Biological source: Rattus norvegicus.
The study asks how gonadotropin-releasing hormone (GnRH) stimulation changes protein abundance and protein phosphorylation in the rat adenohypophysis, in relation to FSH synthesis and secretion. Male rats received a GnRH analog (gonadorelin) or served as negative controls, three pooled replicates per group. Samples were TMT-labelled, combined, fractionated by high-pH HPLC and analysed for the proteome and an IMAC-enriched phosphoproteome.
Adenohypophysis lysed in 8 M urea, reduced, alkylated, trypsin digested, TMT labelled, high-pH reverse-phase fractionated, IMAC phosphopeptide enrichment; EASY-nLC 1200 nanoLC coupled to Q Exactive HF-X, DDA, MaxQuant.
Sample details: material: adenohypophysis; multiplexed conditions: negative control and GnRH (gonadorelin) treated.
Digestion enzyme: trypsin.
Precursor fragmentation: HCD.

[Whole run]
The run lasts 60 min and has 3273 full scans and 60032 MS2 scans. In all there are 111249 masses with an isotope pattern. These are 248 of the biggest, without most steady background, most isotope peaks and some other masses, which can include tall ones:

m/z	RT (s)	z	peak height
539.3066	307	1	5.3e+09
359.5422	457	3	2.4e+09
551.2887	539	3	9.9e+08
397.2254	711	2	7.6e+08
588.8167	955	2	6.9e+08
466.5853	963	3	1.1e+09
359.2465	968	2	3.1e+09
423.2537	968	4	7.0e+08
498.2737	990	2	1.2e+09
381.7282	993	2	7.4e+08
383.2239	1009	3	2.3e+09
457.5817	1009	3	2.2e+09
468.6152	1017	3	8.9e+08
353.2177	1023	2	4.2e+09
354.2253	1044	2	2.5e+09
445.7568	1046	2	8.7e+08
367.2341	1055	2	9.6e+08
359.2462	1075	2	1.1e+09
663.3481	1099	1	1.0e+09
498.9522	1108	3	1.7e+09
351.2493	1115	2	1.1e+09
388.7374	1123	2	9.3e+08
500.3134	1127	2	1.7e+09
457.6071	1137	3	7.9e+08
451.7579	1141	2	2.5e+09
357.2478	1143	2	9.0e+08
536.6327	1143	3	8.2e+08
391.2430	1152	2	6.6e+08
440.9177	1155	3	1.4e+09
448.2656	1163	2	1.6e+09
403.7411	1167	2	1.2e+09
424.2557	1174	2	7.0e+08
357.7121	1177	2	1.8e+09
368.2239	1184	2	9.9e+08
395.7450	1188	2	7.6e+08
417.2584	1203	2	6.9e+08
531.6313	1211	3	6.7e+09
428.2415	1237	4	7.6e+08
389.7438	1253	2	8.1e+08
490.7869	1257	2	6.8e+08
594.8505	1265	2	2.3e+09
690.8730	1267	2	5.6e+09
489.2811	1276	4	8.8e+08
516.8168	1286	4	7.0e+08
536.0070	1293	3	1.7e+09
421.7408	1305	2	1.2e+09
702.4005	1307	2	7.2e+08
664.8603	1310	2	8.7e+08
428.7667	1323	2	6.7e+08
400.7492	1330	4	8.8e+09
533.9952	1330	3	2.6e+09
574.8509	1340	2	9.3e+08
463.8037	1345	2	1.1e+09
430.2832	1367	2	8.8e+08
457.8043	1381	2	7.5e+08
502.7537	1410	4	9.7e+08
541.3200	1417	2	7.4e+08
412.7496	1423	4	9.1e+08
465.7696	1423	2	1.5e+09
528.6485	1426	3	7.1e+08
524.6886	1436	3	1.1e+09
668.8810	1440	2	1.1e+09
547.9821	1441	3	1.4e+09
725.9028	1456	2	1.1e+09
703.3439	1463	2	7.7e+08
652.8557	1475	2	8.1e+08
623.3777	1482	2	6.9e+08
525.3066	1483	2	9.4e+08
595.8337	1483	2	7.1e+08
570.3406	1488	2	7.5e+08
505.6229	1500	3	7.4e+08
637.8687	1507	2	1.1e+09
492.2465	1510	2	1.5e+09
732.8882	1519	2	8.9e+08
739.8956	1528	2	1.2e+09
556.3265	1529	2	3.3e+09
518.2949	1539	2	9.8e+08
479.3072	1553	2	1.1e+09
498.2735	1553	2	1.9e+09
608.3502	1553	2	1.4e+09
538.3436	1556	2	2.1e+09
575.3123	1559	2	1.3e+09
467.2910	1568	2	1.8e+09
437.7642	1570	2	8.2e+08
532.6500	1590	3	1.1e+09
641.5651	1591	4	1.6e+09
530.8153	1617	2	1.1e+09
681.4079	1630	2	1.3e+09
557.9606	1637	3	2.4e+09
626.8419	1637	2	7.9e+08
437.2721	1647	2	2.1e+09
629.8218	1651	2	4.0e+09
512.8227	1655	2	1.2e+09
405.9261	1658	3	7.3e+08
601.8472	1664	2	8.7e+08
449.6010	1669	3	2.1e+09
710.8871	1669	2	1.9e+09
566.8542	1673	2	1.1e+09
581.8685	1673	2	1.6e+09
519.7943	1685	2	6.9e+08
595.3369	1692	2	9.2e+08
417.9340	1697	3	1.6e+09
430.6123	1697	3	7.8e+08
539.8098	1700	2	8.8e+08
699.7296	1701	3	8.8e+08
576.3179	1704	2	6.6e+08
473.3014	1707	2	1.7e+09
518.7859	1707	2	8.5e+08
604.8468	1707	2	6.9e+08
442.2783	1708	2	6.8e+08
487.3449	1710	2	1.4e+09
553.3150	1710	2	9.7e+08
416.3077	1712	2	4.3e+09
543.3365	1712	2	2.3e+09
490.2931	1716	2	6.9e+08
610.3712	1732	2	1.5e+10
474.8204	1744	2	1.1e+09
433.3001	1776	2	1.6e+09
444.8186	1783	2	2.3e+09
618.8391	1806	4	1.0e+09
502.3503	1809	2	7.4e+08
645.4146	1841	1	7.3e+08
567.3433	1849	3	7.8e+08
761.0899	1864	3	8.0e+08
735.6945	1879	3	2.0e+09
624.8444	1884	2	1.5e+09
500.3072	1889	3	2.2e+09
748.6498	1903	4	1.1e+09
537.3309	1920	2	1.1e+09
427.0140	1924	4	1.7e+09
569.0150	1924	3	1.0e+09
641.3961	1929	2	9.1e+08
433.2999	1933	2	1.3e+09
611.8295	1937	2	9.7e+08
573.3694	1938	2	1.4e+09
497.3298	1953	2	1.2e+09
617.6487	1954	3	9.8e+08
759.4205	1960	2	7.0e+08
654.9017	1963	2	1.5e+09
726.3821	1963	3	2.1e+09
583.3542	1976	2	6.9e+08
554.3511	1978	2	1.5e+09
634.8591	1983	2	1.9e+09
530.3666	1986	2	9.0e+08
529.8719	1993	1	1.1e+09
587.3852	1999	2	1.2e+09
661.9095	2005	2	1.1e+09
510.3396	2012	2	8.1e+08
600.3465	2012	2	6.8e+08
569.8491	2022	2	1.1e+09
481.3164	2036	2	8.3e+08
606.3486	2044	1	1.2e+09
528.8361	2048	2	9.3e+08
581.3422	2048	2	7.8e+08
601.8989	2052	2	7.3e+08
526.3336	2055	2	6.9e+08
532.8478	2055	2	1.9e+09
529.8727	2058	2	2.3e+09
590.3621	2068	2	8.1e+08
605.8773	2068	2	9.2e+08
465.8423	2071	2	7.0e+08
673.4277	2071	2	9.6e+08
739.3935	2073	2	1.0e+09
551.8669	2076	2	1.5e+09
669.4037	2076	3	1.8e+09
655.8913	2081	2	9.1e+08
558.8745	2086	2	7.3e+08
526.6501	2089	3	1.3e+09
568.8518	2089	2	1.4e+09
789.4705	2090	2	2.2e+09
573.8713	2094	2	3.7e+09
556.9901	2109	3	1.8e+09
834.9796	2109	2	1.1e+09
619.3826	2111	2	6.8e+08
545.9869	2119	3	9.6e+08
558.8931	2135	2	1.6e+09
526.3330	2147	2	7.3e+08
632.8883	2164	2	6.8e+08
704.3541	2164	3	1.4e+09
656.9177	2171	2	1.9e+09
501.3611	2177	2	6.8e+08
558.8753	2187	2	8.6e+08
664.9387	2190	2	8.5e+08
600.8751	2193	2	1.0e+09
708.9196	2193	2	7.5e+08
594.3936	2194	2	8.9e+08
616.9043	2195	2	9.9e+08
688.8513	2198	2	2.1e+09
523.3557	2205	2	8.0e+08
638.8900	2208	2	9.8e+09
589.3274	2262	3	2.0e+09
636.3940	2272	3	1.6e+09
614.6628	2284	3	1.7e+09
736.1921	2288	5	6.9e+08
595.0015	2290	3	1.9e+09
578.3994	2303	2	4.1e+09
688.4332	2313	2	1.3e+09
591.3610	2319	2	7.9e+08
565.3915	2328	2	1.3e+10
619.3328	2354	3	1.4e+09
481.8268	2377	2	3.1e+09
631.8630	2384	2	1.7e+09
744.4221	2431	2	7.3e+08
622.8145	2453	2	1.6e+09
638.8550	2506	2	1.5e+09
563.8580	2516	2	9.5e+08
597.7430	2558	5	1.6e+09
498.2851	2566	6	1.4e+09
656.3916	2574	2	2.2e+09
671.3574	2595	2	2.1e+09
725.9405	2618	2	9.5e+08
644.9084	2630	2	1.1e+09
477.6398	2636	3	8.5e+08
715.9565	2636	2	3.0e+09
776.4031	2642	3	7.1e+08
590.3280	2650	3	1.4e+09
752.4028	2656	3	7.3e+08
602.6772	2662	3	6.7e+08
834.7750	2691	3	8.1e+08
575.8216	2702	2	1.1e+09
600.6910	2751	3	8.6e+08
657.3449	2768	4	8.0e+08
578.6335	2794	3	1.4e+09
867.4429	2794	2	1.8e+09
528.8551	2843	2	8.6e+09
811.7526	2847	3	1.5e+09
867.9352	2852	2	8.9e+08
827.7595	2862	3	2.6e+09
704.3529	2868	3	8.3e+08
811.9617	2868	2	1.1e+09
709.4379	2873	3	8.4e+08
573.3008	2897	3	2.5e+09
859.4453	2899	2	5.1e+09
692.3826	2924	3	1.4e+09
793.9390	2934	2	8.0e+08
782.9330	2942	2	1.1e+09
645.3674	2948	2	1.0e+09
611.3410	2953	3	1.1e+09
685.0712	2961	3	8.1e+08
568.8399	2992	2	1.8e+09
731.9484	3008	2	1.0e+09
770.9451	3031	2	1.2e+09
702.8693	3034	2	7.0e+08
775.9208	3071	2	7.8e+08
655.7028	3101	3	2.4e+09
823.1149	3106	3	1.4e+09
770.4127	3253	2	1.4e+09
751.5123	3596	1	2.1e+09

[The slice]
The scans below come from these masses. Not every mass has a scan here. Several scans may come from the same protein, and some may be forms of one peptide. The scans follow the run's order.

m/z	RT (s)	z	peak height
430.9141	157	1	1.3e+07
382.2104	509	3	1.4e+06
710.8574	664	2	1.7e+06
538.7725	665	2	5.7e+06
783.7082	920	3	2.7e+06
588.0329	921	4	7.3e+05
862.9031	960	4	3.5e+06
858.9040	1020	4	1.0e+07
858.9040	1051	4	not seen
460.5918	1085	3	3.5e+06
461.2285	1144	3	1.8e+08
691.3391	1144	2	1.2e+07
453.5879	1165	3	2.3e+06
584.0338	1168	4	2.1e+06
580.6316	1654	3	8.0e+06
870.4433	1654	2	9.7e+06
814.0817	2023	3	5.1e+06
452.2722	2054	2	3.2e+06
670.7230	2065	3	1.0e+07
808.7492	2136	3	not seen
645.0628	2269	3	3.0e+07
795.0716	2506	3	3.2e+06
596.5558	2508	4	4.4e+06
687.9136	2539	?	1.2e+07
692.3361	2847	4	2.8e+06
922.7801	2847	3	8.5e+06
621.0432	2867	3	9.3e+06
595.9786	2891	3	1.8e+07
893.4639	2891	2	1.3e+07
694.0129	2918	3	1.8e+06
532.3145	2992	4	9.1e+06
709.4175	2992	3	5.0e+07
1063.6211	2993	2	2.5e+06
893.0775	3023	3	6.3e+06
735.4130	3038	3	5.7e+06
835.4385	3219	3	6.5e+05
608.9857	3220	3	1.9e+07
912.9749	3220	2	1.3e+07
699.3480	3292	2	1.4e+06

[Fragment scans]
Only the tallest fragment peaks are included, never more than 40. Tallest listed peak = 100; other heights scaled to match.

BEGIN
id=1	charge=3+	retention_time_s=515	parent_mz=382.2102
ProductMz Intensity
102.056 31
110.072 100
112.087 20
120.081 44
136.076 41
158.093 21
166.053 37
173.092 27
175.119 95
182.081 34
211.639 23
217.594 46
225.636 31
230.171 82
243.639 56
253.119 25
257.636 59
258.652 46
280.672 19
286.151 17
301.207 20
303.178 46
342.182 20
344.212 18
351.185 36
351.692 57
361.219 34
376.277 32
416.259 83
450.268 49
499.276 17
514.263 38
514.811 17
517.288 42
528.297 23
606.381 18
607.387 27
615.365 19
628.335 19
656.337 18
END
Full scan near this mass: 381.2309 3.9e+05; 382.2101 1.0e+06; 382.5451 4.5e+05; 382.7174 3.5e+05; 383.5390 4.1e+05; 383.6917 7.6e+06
Proposed peptides: no reliable match

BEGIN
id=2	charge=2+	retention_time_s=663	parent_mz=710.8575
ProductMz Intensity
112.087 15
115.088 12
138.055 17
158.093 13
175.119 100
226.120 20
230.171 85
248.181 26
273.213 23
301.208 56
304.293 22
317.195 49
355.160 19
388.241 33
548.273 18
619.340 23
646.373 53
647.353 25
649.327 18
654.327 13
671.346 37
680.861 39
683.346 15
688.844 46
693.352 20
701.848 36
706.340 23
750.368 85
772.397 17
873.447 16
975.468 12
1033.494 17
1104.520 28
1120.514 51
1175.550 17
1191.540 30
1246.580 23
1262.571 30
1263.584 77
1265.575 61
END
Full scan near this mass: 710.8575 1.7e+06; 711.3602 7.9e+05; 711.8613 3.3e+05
Proposed peptides:
1. (tmt)-ASC(cam)TTPQEAAR (0.99)
Protein: Trifunctional enzyme subunit alpha, mitochondrial (Hadha, Q64428)
Matched peaks: 175.119 -> y1 | 317.195 -> y3 | 671.346 -> y6 | 772.397 -> y7 | 873.447 -> y8 | 1033.494 -> y9 | 1120.514 -> y10 | 301.208 -> b1 | 388.241 -> b2 | 548.273 -> b3 | 649.327 -> b4 | 750.368 -> b5 | 975.468 -> b7 | 1104.520 -> b8 | 1175.550 -> b9 | 1246.580 -> b10 | 158.093 -> y1-NH3 | 654.327 -> y6-NH3 | 273.213 -> a1 | 701.848 -> prec-H2O++ | 226.120 -> internal PQ | 355.160 -> internal PQE | 112.087 -> imm R-NH3 | 230.171 -> intact tag

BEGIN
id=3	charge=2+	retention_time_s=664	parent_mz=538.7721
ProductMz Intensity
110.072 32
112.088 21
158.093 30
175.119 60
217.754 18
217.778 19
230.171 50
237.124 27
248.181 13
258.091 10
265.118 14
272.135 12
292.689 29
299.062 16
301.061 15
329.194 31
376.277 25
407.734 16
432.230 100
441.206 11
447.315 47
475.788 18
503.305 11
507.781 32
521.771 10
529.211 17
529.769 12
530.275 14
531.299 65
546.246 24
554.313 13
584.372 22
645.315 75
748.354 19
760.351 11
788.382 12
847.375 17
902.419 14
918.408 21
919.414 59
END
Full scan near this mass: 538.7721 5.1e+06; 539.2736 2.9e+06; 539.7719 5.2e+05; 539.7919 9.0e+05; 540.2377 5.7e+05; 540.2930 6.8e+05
Proposed peptides:
1. (tmt)-SDVPC(cam)GGR (0.99)
Protein: Collagen type IV alpha 2 chain (Col4a2, F1M6Q3)
Matched peaks: 175.119 -> y1 | 546.246 -> y5 | 645.315 -> y6 | 432.230 -> b2 | 531.299 -> b3 | 788.382 -> b5 | 902.419 -> b7 | 158.093 -> y1-NH3 | 272.135 -> y3-NH3 | 503.305 -> a3 | 529.769 -> prec-H2O++ | 258.091 -> internal PC(cam) | 112.088 -> imm R-NH3 | 230.171 -> intact tag | 530.275 -> prec-H2O++ isotope

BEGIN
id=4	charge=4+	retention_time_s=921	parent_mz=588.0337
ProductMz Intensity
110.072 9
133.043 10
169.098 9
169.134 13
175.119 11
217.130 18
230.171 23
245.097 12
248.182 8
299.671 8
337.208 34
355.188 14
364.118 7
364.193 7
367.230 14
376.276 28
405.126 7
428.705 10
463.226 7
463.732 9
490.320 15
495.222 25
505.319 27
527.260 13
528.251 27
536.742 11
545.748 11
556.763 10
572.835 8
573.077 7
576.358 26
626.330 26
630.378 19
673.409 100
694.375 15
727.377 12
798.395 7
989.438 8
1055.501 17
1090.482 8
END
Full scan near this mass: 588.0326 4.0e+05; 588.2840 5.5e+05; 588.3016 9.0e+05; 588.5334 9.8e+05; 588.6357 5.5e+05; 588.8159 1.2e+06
Proposed peptides:
1. (tmt)-HSQTDQEPM(ox)C(cam)PVGM(ox)NK(tmt) (0.90)
Protein: Collagen type IV alpha 2 chain (Col4a2, F1M6Q3)
Matched peaks: 376.276 -> y1 | 490.320 -> y2 | 694.375 -> y4 | 367.230 -> b1 | 798.395 -> b5 | 463.732 -> b6++ | 1055.501 -> b7 | 528.251 -> b7++ | 630.378 -> y4-CH4SO | 405.126 -> internal PM(ox)C(cam) | 110.072 -> imm H | 133.043 -> imm C(cam) | 230.171 -> intact tag

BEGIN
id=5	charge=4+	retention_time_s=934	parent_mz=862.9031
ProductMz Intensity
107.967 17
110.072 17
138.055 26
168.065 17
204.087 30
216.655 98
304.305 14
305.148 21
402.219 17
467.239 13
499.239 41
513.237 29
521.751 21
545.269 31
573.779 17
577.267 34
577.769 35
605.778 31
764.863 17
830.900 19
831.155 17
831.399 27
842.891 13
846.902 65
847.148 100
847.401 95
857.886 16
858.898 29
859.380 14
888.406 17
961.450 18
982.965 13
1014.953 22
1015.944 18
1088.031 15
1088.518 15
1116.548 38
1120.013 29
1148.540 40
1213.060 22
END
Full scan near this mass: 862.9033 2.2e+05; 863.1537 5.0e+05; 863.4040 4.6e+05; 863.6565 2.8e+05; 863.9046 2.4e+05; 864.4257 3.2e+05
Proposed peptides:
1. (tmt)-GDQGPM(ox)GHQGPIGQEGEP(ox)GRP(ox)GSP(ox)GLP(ox)GM(ox)P(ox)GR (0.30)
2. (tmt)-GDQGP(ox)MGHQGPIGQEGEP(ox)GRP(ox)GSP(ox)GLP(ox)GM(ox)P(ox)GR (0.10)
Protein: Collagen type IV alpha 2 chain (Col4a2, F1M6Q3), if the peptide is right
Matched peaks for the first candidate: 764.863 -> y15++ | 857.886 -> y17++ | 1014.953 -> y20++ | 1120.013 -> y22++ | 1148.540 -> y23++ | 402.219 -> b2 | 831.399 -> b6 | 888.406 -> b7 | 513.237 -> b8++ | 577.267 -> b9++ | 605.778 -> b10++ | 1088.031 -> y22-CH4SO++ | 858.898 -> b15-H2O++ | 859.380 -> b15-NH3++ | 846.902 -> prec-CH4SO++++ | 110.072 -> imm H | 577.769 -> b9++ isotope | 847.148 -> prec-CH4SO++++ isotope | 847.401 -> prec-CH4SO++++ 2nd isotope

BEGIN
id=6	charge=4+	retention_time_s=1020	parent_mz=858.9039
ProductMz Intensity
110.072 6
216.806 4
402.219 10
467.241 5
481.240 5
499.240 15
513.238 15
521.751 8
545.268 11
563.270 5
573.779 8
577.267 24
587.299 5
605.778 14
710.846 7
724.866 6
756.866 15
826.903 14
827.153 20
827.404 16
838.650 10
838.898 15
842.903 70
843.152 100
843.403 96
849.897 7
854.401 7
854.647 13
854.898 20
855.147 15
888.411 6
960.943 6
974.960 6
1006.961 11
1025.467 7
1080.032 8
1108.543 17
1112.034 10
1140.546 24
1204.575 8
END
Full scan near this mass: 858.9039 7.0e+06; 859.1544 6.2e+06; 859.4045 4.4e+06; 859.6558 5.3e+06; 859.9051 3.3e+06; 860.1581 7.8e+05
Proposed peptides: unknown

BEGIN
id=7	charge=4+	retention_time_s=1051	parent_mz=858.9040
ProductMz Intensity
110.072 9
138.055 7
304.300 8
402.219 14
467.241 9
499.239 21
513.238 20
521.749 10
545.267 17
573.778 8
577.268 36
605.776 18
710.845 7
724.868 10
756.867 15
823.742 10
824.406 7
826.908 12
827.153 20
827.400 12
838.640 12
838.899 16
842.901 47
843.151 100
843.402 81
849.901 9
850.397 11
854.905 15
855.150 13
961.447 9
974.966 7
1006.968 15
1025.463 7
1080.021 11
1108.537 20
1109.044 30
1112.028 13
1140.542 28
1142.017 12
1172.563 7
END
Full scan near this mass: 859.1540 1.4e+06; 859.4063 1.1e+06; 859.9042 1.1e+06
Proposed peptides: no peptide assigned

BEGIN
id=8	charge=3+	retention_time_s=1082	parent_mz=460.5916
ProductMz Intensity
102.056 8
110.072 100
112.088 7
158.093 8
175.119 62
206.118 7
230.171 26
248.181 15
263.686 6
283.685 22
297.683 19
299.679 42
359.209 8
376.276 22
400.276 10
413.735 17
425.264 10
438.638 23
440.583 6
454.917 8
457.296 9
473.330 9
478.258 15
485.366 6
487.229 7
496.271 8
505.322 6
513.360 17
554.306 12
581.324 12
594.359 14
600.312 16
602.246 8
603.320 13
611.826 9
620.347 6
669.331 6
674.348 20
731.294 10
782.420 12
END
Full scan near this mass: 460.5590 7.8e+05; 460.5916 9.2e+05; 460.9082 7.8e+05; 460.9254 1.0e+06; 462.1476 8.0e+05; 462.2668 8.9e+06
Proposed peptides:
1. (tmt)-RPDLDEIHR (0.99)
Protein: Zinc finger protein 593 (Zfp593, F7FMG9)
Matched peaks: 175.119 -> y1 | 425.264 -> y3 | 554.306 -> y4 | 669.331 -> y5 | 782.420 -> y6 | 299.679 -> b3++ | 413.735 -> b5++ | 478.258 -> b6++ | 603.320 -> b8++ | 158.093 -> y1-NH3 | 581.324 -> b3-NH3 | 454.917 -> prec-NH3+++ | 102.056 -> imm E | 110.072 -> imm H | 112.088 -> imm R-NH3 | 230.171 -> intact tag

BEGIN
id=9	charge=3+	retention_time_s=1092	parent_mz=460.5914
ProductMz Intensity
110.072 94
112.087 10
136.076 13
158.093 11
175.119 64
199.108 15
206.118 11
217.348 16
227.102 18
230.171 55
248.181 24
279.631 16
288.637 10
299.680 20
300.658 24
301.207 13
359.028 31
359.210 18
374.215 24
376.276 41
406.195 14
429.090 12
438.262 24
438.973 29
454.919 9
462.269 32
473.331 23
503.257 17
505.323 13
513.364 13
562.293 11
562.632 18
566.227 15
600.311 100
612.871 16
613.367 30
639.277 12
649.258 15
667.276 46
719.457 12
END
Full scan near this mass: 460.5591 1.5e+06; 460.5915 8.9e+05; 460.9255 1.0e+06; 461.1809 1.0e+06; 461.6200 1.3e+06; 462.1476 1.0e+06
Proposed peptides:
1. (tmt)-RPDLDEIHR (0.85)
Protein: Zinc finger protein 593 (Zfp593, F7FMG9)
Matched peaks: 175.119 -> y1 | 299.680 -> b3++ | 158.093 -> y1-NH3 | 454.919 -> prec-NH3+++ | 110.072 -> imm H | 112.087 -> imm R-NH3 | 230.171 -> intact tag

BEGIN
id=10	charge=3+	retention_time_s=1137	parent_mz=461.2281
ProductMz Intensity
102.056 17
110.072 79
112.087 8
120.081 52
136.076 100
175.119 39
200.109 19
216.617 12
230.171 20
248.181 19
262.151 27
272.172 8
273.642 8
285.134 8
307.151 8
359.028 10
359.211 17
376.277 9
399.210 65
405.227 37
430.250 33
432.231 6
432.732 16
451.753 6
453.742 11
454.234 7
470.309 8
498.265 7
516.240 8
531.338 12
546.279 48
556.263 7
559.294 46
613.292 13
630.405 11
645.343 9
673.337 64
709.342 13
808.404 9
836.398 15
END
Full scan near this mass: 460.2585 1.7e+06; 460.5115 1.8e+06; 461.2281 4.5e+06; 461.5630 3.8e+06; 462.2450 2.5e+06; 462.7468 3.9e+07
Proposed peptides:
1. (tmt)-EAENYFHSR (0.99)
Protein: Pyridoxine-5'-phosphate oxidase (Pnpo, O88794)
Matched peaks: 175.119 -> y1 | 262.151 -> y2 | 399.210 -> y3 | 200.109 -> y3++ | 546.279 -> y4 | 273.642 -> y4++ | 709.342 -> y5 | 359.211 -> b1 | 430.250 -> b2 | 559.294 -> b3 | 673.337 -> b4 | 836.398 -> b5 | 645.343 -> a4 | 808.404 -> a5 | 285.134 -> internal FH | 102.056 -> imm E | 110.072 -> imm H | 112.087 -> imm R-NH3 | 120.081 -> imm F | 136.076 -> imm Y | 230.171 -> intact tag

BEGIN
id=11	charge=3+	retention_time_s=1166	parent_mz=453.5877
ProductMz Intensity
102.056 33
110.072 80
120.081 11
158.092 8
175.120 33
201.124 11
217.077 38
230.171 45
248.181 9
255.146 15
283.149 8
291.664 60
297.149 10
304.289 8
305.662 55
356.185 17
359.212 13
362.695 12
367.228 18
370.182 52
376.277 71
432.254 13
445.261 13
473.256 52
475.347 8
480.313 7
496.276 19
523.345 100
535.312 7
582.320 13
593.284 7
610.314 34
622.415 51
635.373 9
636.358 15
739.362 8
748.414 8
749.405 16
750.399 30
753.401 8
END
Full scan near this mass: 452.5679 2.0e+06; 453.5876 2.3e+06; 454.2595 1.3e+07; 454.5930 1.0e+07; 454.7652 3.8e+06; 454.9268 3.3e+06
Proposed peptides:
1. (tmt)-EHLDC(cam)VK(tmt) (0.99)
Protein: Ankyrin repeat and SOCS box-containing 13 (Asb13, A0ABK0LXJ7)
Matched peaks: 376.277 -> y1 | 475.347 -> y2 | 635.373 -> y3 | 750.399 -> y4 | 432.254 -> y5++ | 359.212 -> b1 | 496.276 -> b2 | 362.695 -> b4++ | 102.056 -> imm E | 110.072 -> imm H | 230.171 -> intact tag

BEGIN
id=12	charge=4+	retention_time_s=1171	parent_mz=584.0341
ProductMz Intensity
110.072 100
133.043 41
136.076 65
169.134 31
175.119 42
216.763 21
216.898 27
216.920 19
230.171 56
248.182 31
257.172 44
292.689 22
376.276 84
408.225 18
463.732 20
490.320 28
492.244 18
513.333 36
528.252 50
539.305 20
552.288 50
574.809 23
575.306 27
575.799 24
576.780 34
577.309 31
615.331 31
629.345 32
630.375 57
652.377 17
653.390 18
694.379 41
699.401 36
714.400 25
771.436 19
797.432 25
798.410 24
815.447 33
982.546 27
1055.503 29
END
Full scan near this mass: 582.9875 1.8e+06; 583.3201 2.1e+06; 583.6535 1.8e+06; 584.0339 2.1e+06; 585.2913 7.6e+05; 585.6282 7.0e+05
Against scan 4, this peptide measures about 16.00 Da lighter. Shared peaks include that scan's b6++, b7, b7++, y1, y2 and y4.
Proposed peptides:
1. (tmt)-HSQTDQEPMC(cam)PVGM(ox)NK(tmt) (0.90)
Protein: Collagen type IV alpha 2 chain (Col4a2, F1M6Q3)
Matched peaks: 376.276 -> y1 | 490.320 -> y2 | 694.379 -> y4 | 463.732 -> b6++ | 1055.503 -> b7 | 528.252 -> b7++ | 576.780 -> b8++ | 630.375 -> y4-CH4SO | 110.072 -> imm H | 133.043 -> imm C(cam) | 230.171 -> intact tag
Likely co-fragmented peptide: (tmt)-QAGEVTYADAHK(tmt) [z=3] - 513.333 -> y2 | 615.331 -> b4 | 699.401 -> y4 | 714.400 -> b5 | 815.447 -> b6

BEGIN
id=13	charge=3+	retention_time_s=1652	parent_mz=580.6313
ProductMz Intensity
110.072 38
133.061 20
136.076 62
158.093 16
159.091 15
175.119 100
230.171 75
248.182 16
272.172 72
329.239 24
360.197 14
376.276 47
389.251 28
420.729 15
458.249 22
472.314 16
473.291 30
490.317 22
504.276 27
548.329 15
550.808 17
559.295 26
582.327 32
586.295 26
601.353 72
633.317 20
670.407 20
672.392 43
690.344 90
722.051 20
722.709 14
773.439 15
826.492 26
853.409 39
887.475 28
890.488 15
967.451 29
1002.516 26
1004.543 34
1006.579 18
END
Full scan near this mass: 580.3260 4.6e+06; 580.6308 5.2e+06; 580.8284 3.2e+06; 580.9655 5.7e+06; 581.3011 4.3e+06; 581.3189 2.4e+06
Proposed peptides:
1. (tmt)-VGSQATNYGEDLTR (0.99)
Protein: Reticulocalbin-3 (Rcn3, I6L9G5)
Matched peaks: 175.119 -> y1 | 389.251 -> y3 | 504.276 -> y4 | 633.317 -> y5 | 690.344 -> y6 | 853.409 -> y7 | 967.451 -> y8 | 329.239 -> b1 | 473.291 -> b3 | 601.353 -> b4 | 672.392 -> b5 | 773.439 -> b6 | 887.475 -> b7 | 158.093 -> y1-NH3 | 136.076 -> imm Y | 230.171 -> intact tag

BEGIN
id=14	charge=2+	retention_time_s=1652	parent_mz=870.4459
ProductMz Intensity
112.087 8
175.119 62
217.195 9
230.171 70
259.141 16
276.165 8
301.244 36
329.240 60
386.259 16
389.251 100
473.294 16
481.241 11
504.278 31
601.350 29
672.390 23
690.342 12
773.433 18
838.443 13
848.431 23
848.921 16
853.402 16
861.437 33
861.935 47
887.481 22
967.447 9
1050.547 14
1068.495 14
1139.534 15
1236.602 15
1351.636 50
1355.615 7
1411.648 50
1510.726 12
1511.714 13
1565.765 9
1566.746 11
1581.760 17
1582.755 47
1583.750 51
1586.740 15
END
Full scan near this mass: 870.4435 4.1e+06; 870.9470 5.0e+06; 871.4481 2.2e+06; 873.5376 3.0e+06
Same neutral mass as scan 13, at another charge and at about the same time. Shared peaks include scan 13's b6, b7, y1, y3, y4, y6, y7 and y8.
Proposed peptides:
1. (tmt)-VGSQATNYGEDLTR (0.99)
Protein: Reticulocalbin-3 (Rcn3, I6L9G5)
Matched peaks: 175.119 -> y1 | 276.165 -> y2 | 389.251 -> y3 | 504.278 -> y4 | 690.342 -> y6 | 853.402 -> y7 | 967.447 -> y8 | 1068.495 -> y9 | 1139.534 -> y10 | 1411.648 -> y13 | 329.240 -> b1 | 386.259 -> b2 | 473.294 -> b3 | 601.350 -> b4 | 672.390 -> b5 | 773.433 -> b6 | 887.481 -> b7 | 1050.547 -> b8 | 1236.602 -> b10 | 1351.636 -> b11 | 1565.765 -> b13 | 259.141 -> y2-NH3 | 301.244 -> a1 | 861.437 -> prec-H2O++ | 861.935 -> prec-NH3++ | 112.087 -> imm R-NH3 | 230.171 -> intact tag

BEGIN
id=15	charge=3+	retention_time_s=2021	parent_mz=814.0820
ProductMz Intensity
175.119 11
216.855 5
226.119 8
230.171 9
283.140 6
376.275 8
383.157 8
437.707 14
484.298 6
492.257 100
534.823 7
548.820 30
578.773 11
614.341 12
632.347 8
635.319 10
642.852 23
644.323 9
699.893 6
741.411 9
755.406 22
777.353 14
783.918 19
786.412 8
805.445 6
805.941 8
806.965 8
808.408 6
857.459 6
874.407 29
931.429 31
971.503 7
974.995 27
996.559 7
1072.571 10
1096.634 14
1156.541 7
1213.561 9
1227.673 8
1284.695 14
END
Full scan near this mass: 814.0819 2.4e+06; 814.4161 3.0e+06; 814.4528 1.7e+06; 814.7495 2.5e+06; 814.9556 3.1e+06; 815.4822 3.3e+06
Proposed peptides:
1. (tmt)-RGLP(ox)GALGEMGPQGPP(ox)GDP(ox)GFR (0.35)
Protein: Collagen type IV alpha 2 chain (Col4a2, F1M6Q3), if the peptide is right
Matched peaks: 175.119 -> y1 | 492.257 -> y4 | 777.353 -> y7 | 874.407 -> y8 | 437.707 -> y8++ | 931.429 -> y9 | 1156.541 -> y11 | 578.773 -> y11++ | 1213.561 -> y12 | 484.298 -> b8++ | 1096.634 -> b9 | 548.820 -> b9++ | 1227.673 -> b10 | 614.341 -> b10++ | 1284.695 -> b11 | 642.852 -> b11++ | 755.406 -> b13++ | 783.918 -> b14++ | 974.995 -> b18++ | 808.408 -> prec-NH3+++ | 226.119 -> internal PQ | 283.140 -> internal GPQ | 383.157 -> internal PP(ox)GD | 230.171 -> intact tag

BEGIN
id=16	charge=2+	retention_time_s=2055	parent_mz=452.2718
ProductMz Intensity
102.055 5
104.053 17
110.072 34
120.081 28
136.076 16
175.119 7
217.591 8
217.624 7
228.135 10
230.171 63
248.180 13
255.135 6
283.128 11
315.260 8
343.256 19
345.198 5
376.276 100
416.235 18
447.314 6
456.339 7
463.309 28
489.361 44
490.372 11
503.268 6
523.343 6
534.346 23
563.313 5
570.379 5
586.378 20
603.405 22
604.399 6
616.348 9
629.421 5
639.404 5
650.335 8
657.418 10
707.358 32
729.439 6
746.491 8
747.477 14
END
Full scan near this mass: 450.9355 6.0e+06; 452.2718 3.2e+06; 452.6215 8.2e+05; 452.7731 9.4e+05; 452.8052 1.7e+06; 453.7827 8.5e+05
Proposed peptides: no peptide assigned

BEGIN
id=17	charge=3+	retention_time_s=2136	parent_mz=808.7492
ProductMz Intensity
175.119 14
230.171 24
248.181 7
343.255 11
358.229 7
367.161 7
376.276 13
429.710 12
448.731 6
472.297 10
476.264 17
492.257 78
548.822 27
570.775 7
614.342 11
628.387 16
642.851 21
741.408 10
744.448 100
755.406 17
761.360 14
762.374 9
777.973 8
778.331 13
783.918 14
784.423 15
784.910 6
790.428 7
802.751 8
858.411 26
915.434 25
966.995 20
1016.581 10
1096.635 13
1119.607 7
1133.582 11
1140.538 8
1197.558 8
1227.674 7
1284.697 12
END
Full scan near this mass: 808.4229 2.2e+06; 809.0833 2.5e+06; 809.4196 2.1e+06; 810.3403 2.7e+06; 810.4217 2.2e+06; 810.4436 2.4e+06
Proposed peptides:
1. (tmt)-RGLP(ox)GALGEMGPQGPPGDP(ox)GFR (0.35)
Protein: Collagen type IV alpha 2 chain (Col4a2, F1M6Q3), if the peptide is right
Matched peaks: 175.119 -> y1 | 492.257 -> y4 | 761.360 -> y7 | 858.411 -> y8 | 429.710 -> y8++ | 915.434 -> y9 | 1140.538 -> y11 | 570.775 -> y11++ | 1197.558 -> y12 | 1096.635 -> b9 | 548.822 -> b9++ | 1227.674 -> b10 | 614.342 -> b10++ | 1284.697 -> b11 | 642.851 -> b11++ | 755.406 -> b13++ | 783.918 -> b14++ | 966.995 -> b18++ | 802.751 -> prec-H2O+++ | 367.161 -> internal PPGD | 230.171 -> intact tag | 784.423 -> b14++ isotope

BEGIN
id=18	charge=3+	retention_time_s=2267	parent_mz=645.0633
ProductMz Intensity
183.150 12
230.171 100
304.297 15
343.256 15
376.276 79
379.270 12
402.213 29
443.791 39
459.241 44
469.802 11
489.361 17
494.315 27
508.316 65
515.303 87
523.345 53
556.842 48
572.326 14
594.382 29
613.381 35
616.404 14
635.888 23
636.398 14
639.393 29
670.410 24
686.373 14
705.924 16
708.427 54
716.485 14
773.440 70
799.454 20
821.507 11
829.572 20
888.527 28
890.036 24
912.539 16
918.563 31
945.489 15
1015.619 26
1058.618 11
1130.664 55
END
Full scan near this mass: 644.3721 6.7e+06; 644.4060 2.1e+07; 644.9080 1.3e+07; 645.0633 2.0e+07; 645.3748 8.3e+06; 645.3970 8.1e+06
Proposed peptides:
1. (tmt)-K(tmt)AVEEPLNAFK(tmt) (0.99)
Protein: Isoform 2 of Leukocyte surface antigen CD47 (Cd47, P97829-2) (or a close relative)
Matched peaks: 376.276 -> y1 | 523.345 -> y2 | 594.382 -> y3 | 708.427 -> y4 | 821.507 -> y5 | 918.563 -> y6 | 379.270 -> b3++ | 443.791 -> b4++ | 1015.619 -> b5 | 508.316 -> b5++ | 556.842 -> b6++ | 613.381 -> b7++ | 670.410 -> b8++ | 705.924 -> b9++ | 515.303 -> y7-H2O++ | 639.393 -> prec-NH3+++ | 230.171 -> intact tag

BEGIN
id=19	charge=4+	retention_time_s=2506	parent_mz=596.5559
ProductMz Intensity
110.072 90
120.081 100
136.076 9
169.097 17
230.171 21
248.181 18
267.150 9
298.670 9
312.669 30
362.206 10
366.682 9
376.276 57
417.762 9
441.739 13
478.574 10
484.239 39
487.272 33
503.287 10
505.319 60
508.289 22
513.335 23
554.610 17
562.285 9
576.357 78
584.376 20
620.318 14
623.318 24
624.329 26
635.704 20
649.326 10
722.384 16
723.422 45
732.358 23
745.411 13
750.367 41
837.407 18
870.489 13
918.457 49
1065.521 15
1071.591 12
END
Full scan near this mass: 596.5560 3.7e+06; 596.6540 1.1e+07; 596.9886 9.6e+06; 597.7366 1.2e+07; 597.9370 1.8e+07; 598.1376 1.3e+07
Proposed peptides:
1. (tmt)-LC(cam)IEHVEEHGLDVDGIYR (0.99)
Protein: Rho GTPase-activating protein 12 (Arhgap12, A0A8I6AN18)
Matched peaks: 508.289 -> y4 | 623.318 -> y5 | 722.384 -> y6 | 837.407 -> y7 | 503.287 -> b2 | 745.411 -> b4 | 441.739 -> b5++ | 620.318 -> b8++ | 478.574 -> b10+++ | 554.610 -> b12+++ | 110.072 -> imm H | 136.076 -> imm Y | 230.171 -> intact tag

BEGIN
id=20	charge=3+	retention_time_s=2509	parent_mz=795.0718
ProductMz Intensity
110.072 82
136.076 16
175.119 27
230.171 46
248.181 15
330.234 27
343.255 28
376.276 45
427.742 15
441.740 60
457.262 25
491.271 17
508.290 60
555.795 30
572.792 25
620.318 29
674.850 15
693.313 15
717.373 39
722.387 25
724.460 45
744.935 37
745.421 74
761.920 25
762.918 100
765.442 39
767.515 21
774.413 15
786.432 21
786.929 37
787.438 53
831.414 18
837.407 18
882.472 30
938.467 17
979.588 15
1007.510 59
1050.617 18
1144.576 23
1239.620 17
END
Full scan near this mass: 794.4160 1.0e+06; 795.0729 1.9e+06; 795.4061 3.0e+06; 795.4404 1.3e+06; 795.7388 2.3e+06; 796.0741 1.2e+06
The same neutral mass as scan 19, at another charge and at about the same time. The peaks in common include that scan's b5++, b8++, y4, y6 and y7.
Proposed peptides:
1. (tmt)-LC(cam)IEHVEEHGLDVDGIYR (0.99)
Protein: Rho GTPase-activating protein 12 (Arhgap12, A0A8I6AN18)
Matched peaks: 175.119 -> y1 | 508.290 -> y4 | 722.387 -> y6 | 837.407 -> y7 | 1007.510 -> y9 | 1144.576 -> y10 | 572.792 -> y10++ | 343.255 -> b1 | 882.472 -> b5 | 441.740 -> b5++ | 491.271 -> b6++ | 555.795 -> b7++ | 1239.620 -> b8 | 620.318 -> b8++ | 831.414 -> b12++ | 938.467 -> b14++ | 110.072 -> imm H | 136.076 -> imm Y | 230.171 -> intact tag

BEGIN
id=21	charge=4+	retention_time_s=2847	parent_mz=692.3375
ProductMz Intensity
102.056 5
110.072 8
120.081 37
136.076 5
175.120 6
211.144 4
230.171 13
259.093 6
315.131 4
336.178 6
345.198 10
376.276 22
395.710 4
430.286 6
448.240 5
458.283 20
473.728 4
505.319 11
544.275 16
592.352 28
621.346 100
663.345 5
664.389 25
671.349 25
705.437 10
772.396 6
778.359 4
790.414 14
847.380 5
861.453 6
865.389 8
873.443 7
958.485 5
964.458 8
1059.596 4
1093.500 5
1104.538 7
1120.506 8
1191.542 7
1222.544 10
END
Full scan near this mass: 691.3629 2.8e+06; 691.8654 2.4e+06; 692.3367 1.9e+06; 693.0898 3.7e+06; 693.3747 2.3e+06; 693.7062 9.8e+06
Compared with scan 2, the neutral mass is about 1345.62 Da heavier. The peaks in common include that scan's y1, y6, y7, y8 and y10.
Proposed peptides:
1. (tmt)-PGC(cam)FVAGADINMLASC(cam)TTPQEAAR (0.90)
Protein: Trifunctional enzyme subunit alpha, mitochondrial (Hadha, Q64428)
Matched peaks: 175.120 -> y1 | 671.349 -> y6 | 336.178 -> y6++ | 772.396 -> y7 | 873.443 -> y8 | 1120.506 -> y10 | 1191.542 -> y11 | 544.275 -> b3 | 790.414 -> b5 | 861.453 -> b6 | 1104.538 -> b9 | 315.131 -> internal AGAD | 102.056 -> imm E | 120.081 -> imm F | 230.171 -> intact tag

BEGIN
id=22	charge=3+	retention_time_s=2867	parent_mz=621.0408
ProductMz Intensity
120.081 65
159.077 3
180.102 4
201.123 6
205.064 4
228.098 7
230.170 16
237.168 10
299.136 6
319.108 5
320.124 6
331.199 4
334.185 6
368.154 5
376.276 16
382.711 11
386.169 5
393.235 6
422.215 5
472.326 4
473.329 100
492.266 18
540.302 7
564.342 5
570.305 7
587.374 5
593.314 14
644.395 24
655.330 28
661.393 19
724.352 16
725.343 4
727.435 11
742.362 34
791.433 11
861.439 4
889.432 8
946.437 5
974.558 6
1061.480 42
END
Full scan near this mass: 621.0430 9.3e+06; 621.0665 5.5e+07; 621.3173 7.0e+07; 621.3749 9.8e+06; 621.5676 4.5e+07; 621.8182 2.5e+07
Proposed peptides:
1. (tmt)-GP(ox)P(ox)GPPPLILPGMK(tmt) (0.35)
Protein: Collagen type IV alpha 2 chain (Col4a2, F1M6Q3), if the peptide is right
Matched peaks: 376.276 -> y1 | 564.342 -> y3 | 661.393 -> y4 | 331.199 -> y4++ | 570.305 -> b4 | 974.558 -> b8 | 230.170 -> intact tag

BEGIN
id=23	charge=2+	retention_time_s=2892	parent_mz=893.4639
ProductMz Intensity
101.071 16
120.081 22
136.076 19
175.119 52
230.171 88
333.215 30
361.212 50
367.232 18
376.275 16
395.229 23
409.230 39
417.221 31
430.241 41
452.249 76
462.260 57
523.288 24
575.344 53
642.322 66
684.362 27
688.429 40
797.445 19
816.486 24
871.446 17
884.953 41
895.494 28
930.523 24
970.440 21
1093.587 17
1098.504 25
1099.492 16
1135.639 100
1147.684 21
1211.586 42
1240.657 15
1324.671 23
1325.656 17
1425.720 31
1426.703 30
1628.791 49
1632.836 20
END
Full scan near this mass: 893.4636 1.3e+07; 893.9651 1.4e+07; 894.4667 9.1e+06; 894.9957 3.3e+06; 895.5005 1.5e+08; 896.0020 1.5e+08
Proposed peptides:
1. (tmt)-MTILQNYFEQNR (0.99)
Protein: V-type proton ATPase subunit G (Atp6v1g1, B2GUV5)
Matched peaks: 175.119 -> y1 | 417.221 -> y3 | 970.440 -> y7 | 1098.504 -> y8 | 1211.586 -> y9 | 1324.671 -> y10 | 1425.720 -> y11 | 361.212 -> b1 | 462.260 -> b2 | 575.344 -> b3 | 688.429 -> b4 | 816.486 -> b5 | 930.523 -> b6 | 1093.587 -> b7 | 1240.657 -> b8 | 333.215 -> a1 | 884.953 -> prec-NH3++ | 101.071 -> imm Q | 120.081 -> imm F | 136.076 -> imm Y | 230.171 -> intact tag

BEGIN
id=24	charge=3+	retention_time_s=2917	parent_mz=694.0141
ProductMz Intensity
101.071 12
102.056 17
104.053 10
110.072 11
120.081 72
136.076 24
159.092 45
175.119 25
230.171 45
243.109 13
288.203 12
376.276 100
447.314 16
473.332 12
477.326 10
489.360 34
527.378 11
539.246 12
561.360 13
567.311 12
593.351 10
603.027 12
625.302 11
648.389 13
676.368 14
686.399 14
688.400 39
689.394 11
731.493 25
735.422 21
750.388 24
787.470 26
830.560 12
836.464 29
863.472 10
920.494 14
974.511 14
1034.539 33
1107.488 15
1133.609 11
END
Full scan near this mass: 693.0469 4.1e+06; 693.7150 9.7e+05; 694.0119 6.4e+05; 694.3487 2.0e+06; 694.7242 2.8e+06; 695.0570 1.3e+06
Proposed peptides:
1. (tmt)-M(ox)DLAGDSDGWVSLAELR (0.90)
Protein: Reticulocalbin-3 (Rcn3, I6L9G5)
Matched peaks: 175.119 -> y1 | 288.203 -> y2 | 688.400 -> y6 | 787.470 -> y7 | 1107.488 -> b9 | 102.056 -> imm E | 104.053 -> imm M | 159.092 -> imm W | 230.171 -> intact tag

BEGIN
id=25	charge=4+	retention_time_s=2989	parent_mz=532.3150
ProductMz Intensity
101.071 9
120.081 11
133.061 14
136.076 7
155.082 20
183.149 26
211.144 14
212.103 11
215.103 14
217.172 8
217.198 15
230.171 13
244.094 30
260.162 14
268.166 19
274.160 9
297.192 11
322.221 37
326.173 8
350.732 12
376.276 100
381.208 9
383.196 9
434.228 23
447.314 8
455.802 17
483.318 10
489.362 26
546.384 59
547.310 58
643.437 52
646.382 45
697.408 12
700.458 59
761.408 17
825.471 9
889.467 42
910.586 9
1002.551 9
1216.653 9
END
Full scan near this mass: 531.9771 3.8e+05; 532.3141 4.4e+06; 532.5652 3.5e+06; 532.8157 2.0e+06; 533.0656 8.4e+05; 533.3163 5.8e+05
Proposed peptides:
1. (tmt)-M(ox)GLVDQLVDPLGPGIK(tmt) (0.99)
Protein: Trifunctional enzyme subunit alpha, mitochondrial (Hadha, Q64428)
Matched peaks: 376.276 -> y1 | 489.362 -> y2 | 546.384 -> y3 | 643.437 -> y4 | 322.221 -> y4++ | 700.458 -> y5 | 350.732 -> y5++ | 910.586 -> y7 | 455.802 -> y7++ | 434.228 -> b2 | 547.310 -> b3 | 646.382 -> b4 | 761.408 -> b5 | 889.467 -> b6 | 1002.551 -> b7 | 1216.653 -> b9 | 483.318 -> b3-CH4SO | 697.408 -> b5-CH4SO | 825.471 -> b6-CH4SO | 155.082 -> internal GP | 183.149 -> internal PL-CO | 211.144 -> internal PL | 212.103 -> internal GPG | 215.103 -> internal VD | 244.094 -> internal DQ | 268.166 -> internal PLG | 326.173 -> internal DPL | 383.196 -> internal DPLG | 101.071 -> imm Q | 230.171 -> intact tag

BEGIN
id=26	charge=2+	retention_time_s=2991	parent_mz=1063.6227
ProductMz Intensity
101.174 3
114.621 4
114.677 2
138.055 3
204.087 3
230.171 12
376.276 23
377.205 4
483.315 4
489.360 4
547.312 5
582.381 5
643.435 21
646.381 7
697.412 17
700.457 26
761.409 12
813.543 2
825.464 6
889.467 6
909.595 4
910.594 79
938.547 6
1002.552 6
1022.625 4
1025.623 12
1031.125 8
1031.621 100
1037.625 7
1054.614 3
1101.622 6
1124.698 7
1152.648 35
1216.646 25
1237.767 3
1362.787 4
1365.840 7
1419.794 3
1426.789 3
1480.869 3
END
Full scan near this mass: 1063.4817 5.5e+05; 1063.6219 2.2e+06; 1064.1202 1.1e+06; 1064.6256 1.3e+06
The same neutral mass as scan 25, at another charge and at about the same time. The peaks in common include that scan's b6, b7, b9, y1, y2, y4, y5 and y7.
Proposed peptides:
1. (tmt)-M(ox)GLVDQLVDPLGPGIK(tmt) (0.99)
Protein: Trifunctional enzyme subunit alpha, mitochondrial (Hadha, Q64428)
Matched peaks: 376.276 -> y1 | 489.360 -> y2 | 643.435 -> y4 | 700.457 -> y5 | 813.543 -> y6 | 910.594 -> y7 | 1025.623 -> y8 | 1124.698 -> y9 | 1237.767 -> y10 | 1365.840 -> y11 | 1480.869 -> y12 | 377.205 -> b1 | 547.312 -> b3 | 646.381 -> b4 | 761.409 -> b5 | 889.467 -> b6 | 1002.552 -> b7 | 1101.622 -> b8 | 1216.646 -> b9 | 1426.789 -> b11 | 483.315 -> b3-CH4SO | 582.381 -> b4-CH4SO | 697.412 -> b5-CH4SO | 825.464 -> b6-CH4SO | 938.547 -> b7-CH4SO | 1037.625 -> b8-CH4SO | 1152.648 -> b9-CH4SO | 1362.787 -> b11-CH4SO | 1031.621 -> prec-CH4SO++ | 1054.614 -> prec-H2O++ | 230.171 -> intact tag

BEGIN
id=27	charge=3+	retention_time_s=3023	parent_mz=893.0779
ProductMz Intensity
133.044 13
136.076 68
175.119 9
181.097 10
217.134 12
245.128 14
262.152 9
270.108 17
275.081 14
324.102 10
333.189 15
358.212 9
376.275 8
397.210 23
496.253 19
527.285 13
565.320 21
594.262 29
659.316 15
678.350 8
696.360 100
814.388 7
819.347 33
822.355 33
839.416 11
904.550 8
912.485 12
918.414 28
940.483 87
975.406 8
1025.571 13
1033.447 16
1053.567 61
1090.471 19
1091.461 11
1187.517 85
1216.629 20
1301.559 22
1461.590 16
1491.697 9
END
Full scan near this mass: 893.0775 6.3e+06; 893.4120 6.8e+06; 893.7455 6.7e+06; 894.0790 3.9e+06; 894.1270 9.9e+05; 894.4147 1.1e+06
Proposed peptides:
1. (tmt)-FSTMPFLYC(cam)NPGDVC(cam)YYASR (0.99)
Protein: Collagen type IV alpha 2 chain (Col4a2, F1M6Q3)
Matched peaks: 175.119 -> y1 | 262.152 -> y2 | 333.189 -> y3 | 496.253 -> y4 | 659.316 -> y5 | 819.347 -> y6 | 918.414 -> y7 | 1033.447 -> y8 | 1090.471 -> y9 | 1187.517 -> y10 | 594.262 -> y10++ | 1301.559 -> y11 | 1461.590 -> y12 | 565.320 -> b3 | 696.360 -> b4 | 940.483 -> b6 | 1053.567 -> b7 | 1216.629 -> b8 | 245.128 -> y2-NH3 | 678.350 -> b4-H2O | 912.485 -> a6 | 1025.571 -> a7 | 270.108 -> internal PGD | 275.081 -> internal C(cam)N | 324.102 -> internal YC(cam) | 358.212 -> internal PFL | 133.044 -> imm C(cam) | 136.076 -> imm Y

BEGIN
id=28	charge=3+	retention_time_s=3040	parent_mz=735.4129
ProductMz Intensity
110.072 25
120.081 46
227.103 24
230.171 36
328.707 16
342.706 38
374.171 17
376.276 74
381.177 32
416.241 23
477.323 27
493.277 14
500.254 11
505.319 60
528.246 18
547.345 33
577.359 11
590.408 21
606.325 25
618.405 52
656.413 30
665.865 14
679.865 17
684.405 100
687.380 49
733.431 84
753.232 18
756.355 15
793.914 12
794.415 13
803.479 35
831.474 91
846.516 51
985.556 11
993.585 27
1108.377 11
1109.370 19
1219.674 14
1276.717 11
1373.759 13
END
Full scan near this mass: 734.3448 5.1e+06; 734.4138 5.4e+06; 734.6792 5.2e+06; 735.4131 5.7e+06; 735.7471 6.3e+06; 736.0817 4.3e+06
Proposed peptides:
1. (tmt)-LFGHFPGPEFLDIEK(tmt) (0.99)
Protein: Rho GTPase-activating protein 12 (Arhgap12, A0A8I6AN18)
Matched peaks: 376.276 -> y1 | 505.319 -> y2 | 618.405 -> y3 | 733.431 -> y4 | 846.516 -> y5 | 993.585 -> y6 | 1219.674 -> y8 | 1373.759 -> y10 | 687.380 -> y10++ | 547.345 -> b3 | 684.405 -> b4 | 342.706 -> b4++ | 831.474 -> b5 | 416.241 -> b5++ | 985.556 -> b7 | 493.277 -> b7++ | 606.325 -> b9++ | 679.865 -> b10++ | 793.914 -> b12++ | 656.413 -> a4 | 803.479 -> a5 | 227.103 -> internal PE | 374.171 -> internal PEF | 381.177 -> internal PGPE | 528.246 -> internal PGPEF | 110.072 -> imm H | 120.081 -> imm F | 230.171 -> intact tag | 794.415 -> b12++ isotope

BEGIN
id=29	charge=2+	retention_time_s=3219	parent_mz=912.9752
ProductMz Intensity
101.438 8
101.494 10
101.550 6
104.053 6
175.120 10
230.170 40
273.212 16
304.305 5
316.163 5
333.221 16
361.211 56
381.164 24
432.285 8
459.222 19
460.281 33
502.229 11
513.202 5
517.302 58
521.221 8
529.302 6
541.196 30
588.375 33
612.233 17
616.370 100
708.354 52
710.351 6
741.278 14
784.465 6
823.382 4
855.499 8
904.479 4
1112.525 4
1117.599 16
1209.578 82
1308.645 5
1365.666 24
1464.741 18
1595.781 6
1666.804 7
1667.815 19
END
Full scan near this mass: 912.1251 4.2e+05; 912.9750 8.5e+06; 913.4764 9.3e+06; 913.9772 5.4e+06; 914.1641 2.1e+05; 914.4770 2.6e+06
Proposed peptides:
1. (tmt)-MVGVPAAFDMMLTGR (0.99)
Protein: Trifunctional enzyme subunit alpha, mitochondrial (Hadha, Q64428)
Matched peaks: 175.120 -> y1 | 708.354 -> y6 | 823.382 -> y7 | 1112.525 -> y10 | 1209.578 -> y11 | 1308.645 -> y12 | 1365.666 -> y13 | 1464.741 -> y14 | 361.211 -> b1 | 460.281 -> b2 | 517.302 -> b3 | 616.370 -> b4 | 784.465 -> b6 | 855.499 -> b7 | 1117.599 -> b9 | 316.163 -> y3-NH3 | 432.285 -> a2 | 588.375 -> a4 | 502.229 -> internal PAAFD | 104.053 -> imm M | 230.170 -> intact tag

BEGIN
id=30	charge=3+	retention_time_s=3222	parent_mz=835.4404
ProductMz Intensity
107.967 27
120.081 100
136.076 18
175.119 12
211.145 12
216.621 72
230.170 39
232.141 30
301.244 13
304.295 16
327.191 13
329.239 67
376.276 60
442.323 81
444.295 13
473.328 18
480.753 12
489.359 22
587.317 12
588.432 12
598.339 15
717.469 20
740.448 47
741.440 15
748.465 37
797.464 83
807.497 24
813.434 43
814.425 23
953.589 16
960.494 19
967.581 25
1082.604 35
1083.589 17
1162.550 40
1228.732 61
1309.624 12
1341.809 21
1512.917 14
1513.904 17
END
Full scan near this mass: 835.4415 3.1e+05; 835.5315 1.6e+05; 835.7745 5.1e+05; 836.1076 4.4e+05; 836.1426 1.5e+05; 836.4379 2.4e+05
Proposed peptides:
1. (tmt)-VGPDSQFSDFLDGLGPAQLVGR (0.99)
Protein: Regulating synaptic membrane exocytosis protein 1 (Rims1, Q9JIR4)
Matched peaks: 175.119 -> y1 | 232.141 -> y2 | 444.295 -> y4 | 740.448 -> y7 | 797.464 -> y8 | 967.581 -> y10 | 1082.604 -> y11 | 329.239 -> b1 | 598.339 -> b4 | 813.434 -> b6 | 960.494 -> b7 | 1162.550 -> b9 | 1309.624 -> b10 | 301.244 -> a1 | 120.081 -> imm F | 230.170 -> intact tag

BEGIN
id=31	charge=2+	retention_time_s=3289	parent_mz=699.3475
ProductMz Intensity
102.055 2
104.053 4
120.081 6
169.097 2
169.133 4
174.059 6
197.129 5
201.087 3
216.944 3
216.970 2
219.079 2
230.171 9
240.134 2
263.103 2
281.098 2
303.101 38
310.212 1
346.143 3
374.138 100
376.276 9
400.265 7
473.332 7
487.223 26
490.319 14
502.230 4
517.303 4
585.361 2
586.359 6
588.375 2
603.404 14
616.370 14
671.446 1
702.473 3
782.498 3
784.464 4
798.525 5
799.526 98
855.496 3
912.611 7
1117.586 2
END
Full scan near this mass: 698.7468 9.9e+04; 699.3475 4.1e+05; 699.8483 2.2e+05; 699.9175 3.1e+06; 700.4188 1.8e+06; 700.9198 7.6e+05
Compared with scan 29, the neutral mass is about 427.26 Da lighter. Recurring here: that scan's b3, b4, b6, b7 and b9. Shifted by that mass: scan 29's y6 to 281.098 (y2 here).
Proposed peptides:
1. (tmt)-MVGVPAAFDMM (0.75)
Protein: Trifunctional enzyme subunit alpha, mitochondrial (Hadha, Q64428), if the peptide is right
Matched peaks: 281.098 -> y2 | 517.303 -> b3 | 616.370 -> b4 | 784.464 -> b6 | 855.496 -> b7 | 1117.586 -> b9 | 588.375 -> a4 | 104.053 -> imm M | 120.081 -> imm F | 230.171 -> intact tag

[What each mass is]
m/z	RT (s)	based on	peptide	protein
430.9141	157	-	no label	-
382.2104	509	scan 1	no label	-
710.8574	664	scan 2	(tmt)-ASC(cam)TTPQEAAR	Hadha
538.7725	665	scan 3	(tmt)-SDVPC(cam)GGR	Col4a2
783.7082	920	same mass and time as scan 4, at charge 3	(tmt)-HSQTDQEPM(ox)C(cam)PVGM(ox)NK(tmt)	Col4a2
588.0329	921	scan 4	(tmt)-HSQTDQEPM(ox)C(cam)PVGM(ox)NK(tmt)	Col4a2
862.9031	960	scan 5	(tmt)-GDQGPM(ox)GHQGPIGQEGEP(ox)GRP(ox)GSP(ox)GLP(ox)GM(ox)P(ox)GR (only a guess)	Col4a2, if the peptide is right
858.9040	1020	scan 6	no label	-
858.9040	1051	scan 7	no label	-
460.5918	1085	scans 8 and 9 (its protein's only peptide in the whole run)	(tmt)-RPDLDEIHR	Zfp593 (rests on one peptide)
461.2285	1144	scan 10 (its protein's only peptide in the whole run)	(tmt)-EAENYFHSR	Pnpo (rests on one peptide)
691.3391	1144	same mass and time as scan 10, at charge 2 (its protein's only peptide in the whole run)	(tmt)-EAENYFHSR	Pnpo (rests on one peptide)
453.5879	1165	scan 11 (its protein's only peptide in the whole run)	(tmt)-EHLDC(cam)VK(tmt)	Asb13 (rests on one peptide)
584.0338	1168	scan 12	(tmt)-HSQTDQEPMC(cam)PVGM(ox)NK(tmt)	Col4a2
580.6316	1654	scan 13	(tmt)-VGSQATNYGEDLTR	Rcn3
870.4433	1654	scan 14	(tmt)-VGSQATNYGEDLTR	Rcn3
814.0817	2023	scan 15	(tmt)-RGLP(ox)GALGEMGPQGPP(ox)GDP(ox)GFR (only a guess)	Col4a2, if the peptide is right
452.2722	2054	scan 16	no label	-
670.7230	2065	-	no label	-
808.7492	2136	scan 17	(tmt)-RGLP(ox)GALGEMGPQGPPGDP(ox)GFR (only a guess)	Col4a2, if the peptide is right
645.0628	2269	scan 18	(tmt)-K(tmt)AVEEPLNAFK(tmt)	Cd47 (or a close relative)
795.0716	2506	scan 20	(tmt)-LC(cam)IEHVEEHGLDVDGIYR	Arhgap12
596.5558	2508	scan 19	(tmt)-LC(cam)IEHVEEHGLDVDGIYR	Arhgap12
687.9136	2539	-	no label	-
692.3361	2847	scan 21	(tmt)-PGC(cam)FVAGADINMLASC(cam)TTPQEAAR	Hadha
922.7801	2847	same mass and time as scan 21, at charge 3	(tmt)-PGC(cam)FVAGADINMLASC(cam)TTPQEAAR	Hadha
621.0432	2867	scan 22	(tmt)-GP(ox)P(ox)GPPPLILPGMK(tmt) (only a guess)	Col4a2, if the peptide is right
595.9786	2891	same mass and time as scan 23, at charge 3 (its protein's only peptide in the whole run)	(tmt)-MTILQNYFEQNR	Atp6v1g1 (rests on one peptide)
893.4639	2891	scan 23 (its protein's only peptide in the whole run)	(tmt)-MTILQNYFEQNR	Atp6v1g1 (rests on one peptide)
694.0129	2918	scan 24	(tmt)-M(ox)DLAGDSDGWVSLAELR	Rcn3
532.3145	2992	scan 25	(tmt)-M(ox)GLVDQLVDPLGPGIK(tmt)	Hadha
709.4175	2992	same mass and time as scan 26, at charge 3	(tmt)-M(ox)GLVDQLVDPLGPGIK(tmt)	Hadha
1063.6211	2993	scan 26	(tmt)-M(ox)GLVDQLVDPLGPGIK(tmt)	Hadha
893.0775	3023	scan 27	(tmt)-FSTMPFLYC(cam)NPGDVC(cam)YYASR	Col4a2
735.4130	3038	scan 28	(tmt)-LFGHFPGPEFLDIEK(tmt)	Arhgap12
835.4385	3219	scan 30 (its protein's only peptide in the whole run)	(tmt)-VGPDSQFSDFLDGLGPAQLVGR	Rims1 (rests on one peptide)
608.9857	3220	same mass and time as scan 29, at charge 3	(tmt)-MVGVPAAFDMMLTGR	Hadha
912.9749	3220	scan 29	(tmt)-MVGVPAAFDMMLTGR	Hadha
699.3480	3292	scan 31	(tmt)-MVGVPAAFDMM (uncertain)	Hadha, if the peptide is right

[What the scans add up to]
- Scans 2, 21, 25, 26 and 29: 4 peptides of Trifunctional enzyme subunit alpha, mitochondrial (Hadha, Q64428). These scans cover residues 95-118, 191-205 and 215-230 of its 763 residues. Scan 31 may belong here too.
- Scans 3, 4, 12 and 27: 3 peptides of Collagen type IV alpha 2 chain (Col4a2, F1M6Q3). These scans cover residues 38-45, 1490-1505 and 1536-1555 of its 1707 residues. Scans 5, 15, 17 and 22 may belong here too.
- Scans 13, 14 and 24: 2 peptides of Reticulocalbin-3 (Rcn3, I6L9G5). These scans cover residues 87-103 and 310-323 of its 328 residues.
- Scans 19, 20 and 28: 2 peptides of Rho GTPase-activating protein 12 (Arhgap12, A0A8I6AN18). These scans cover residues 174-188 and 672-689 of its 843 residues.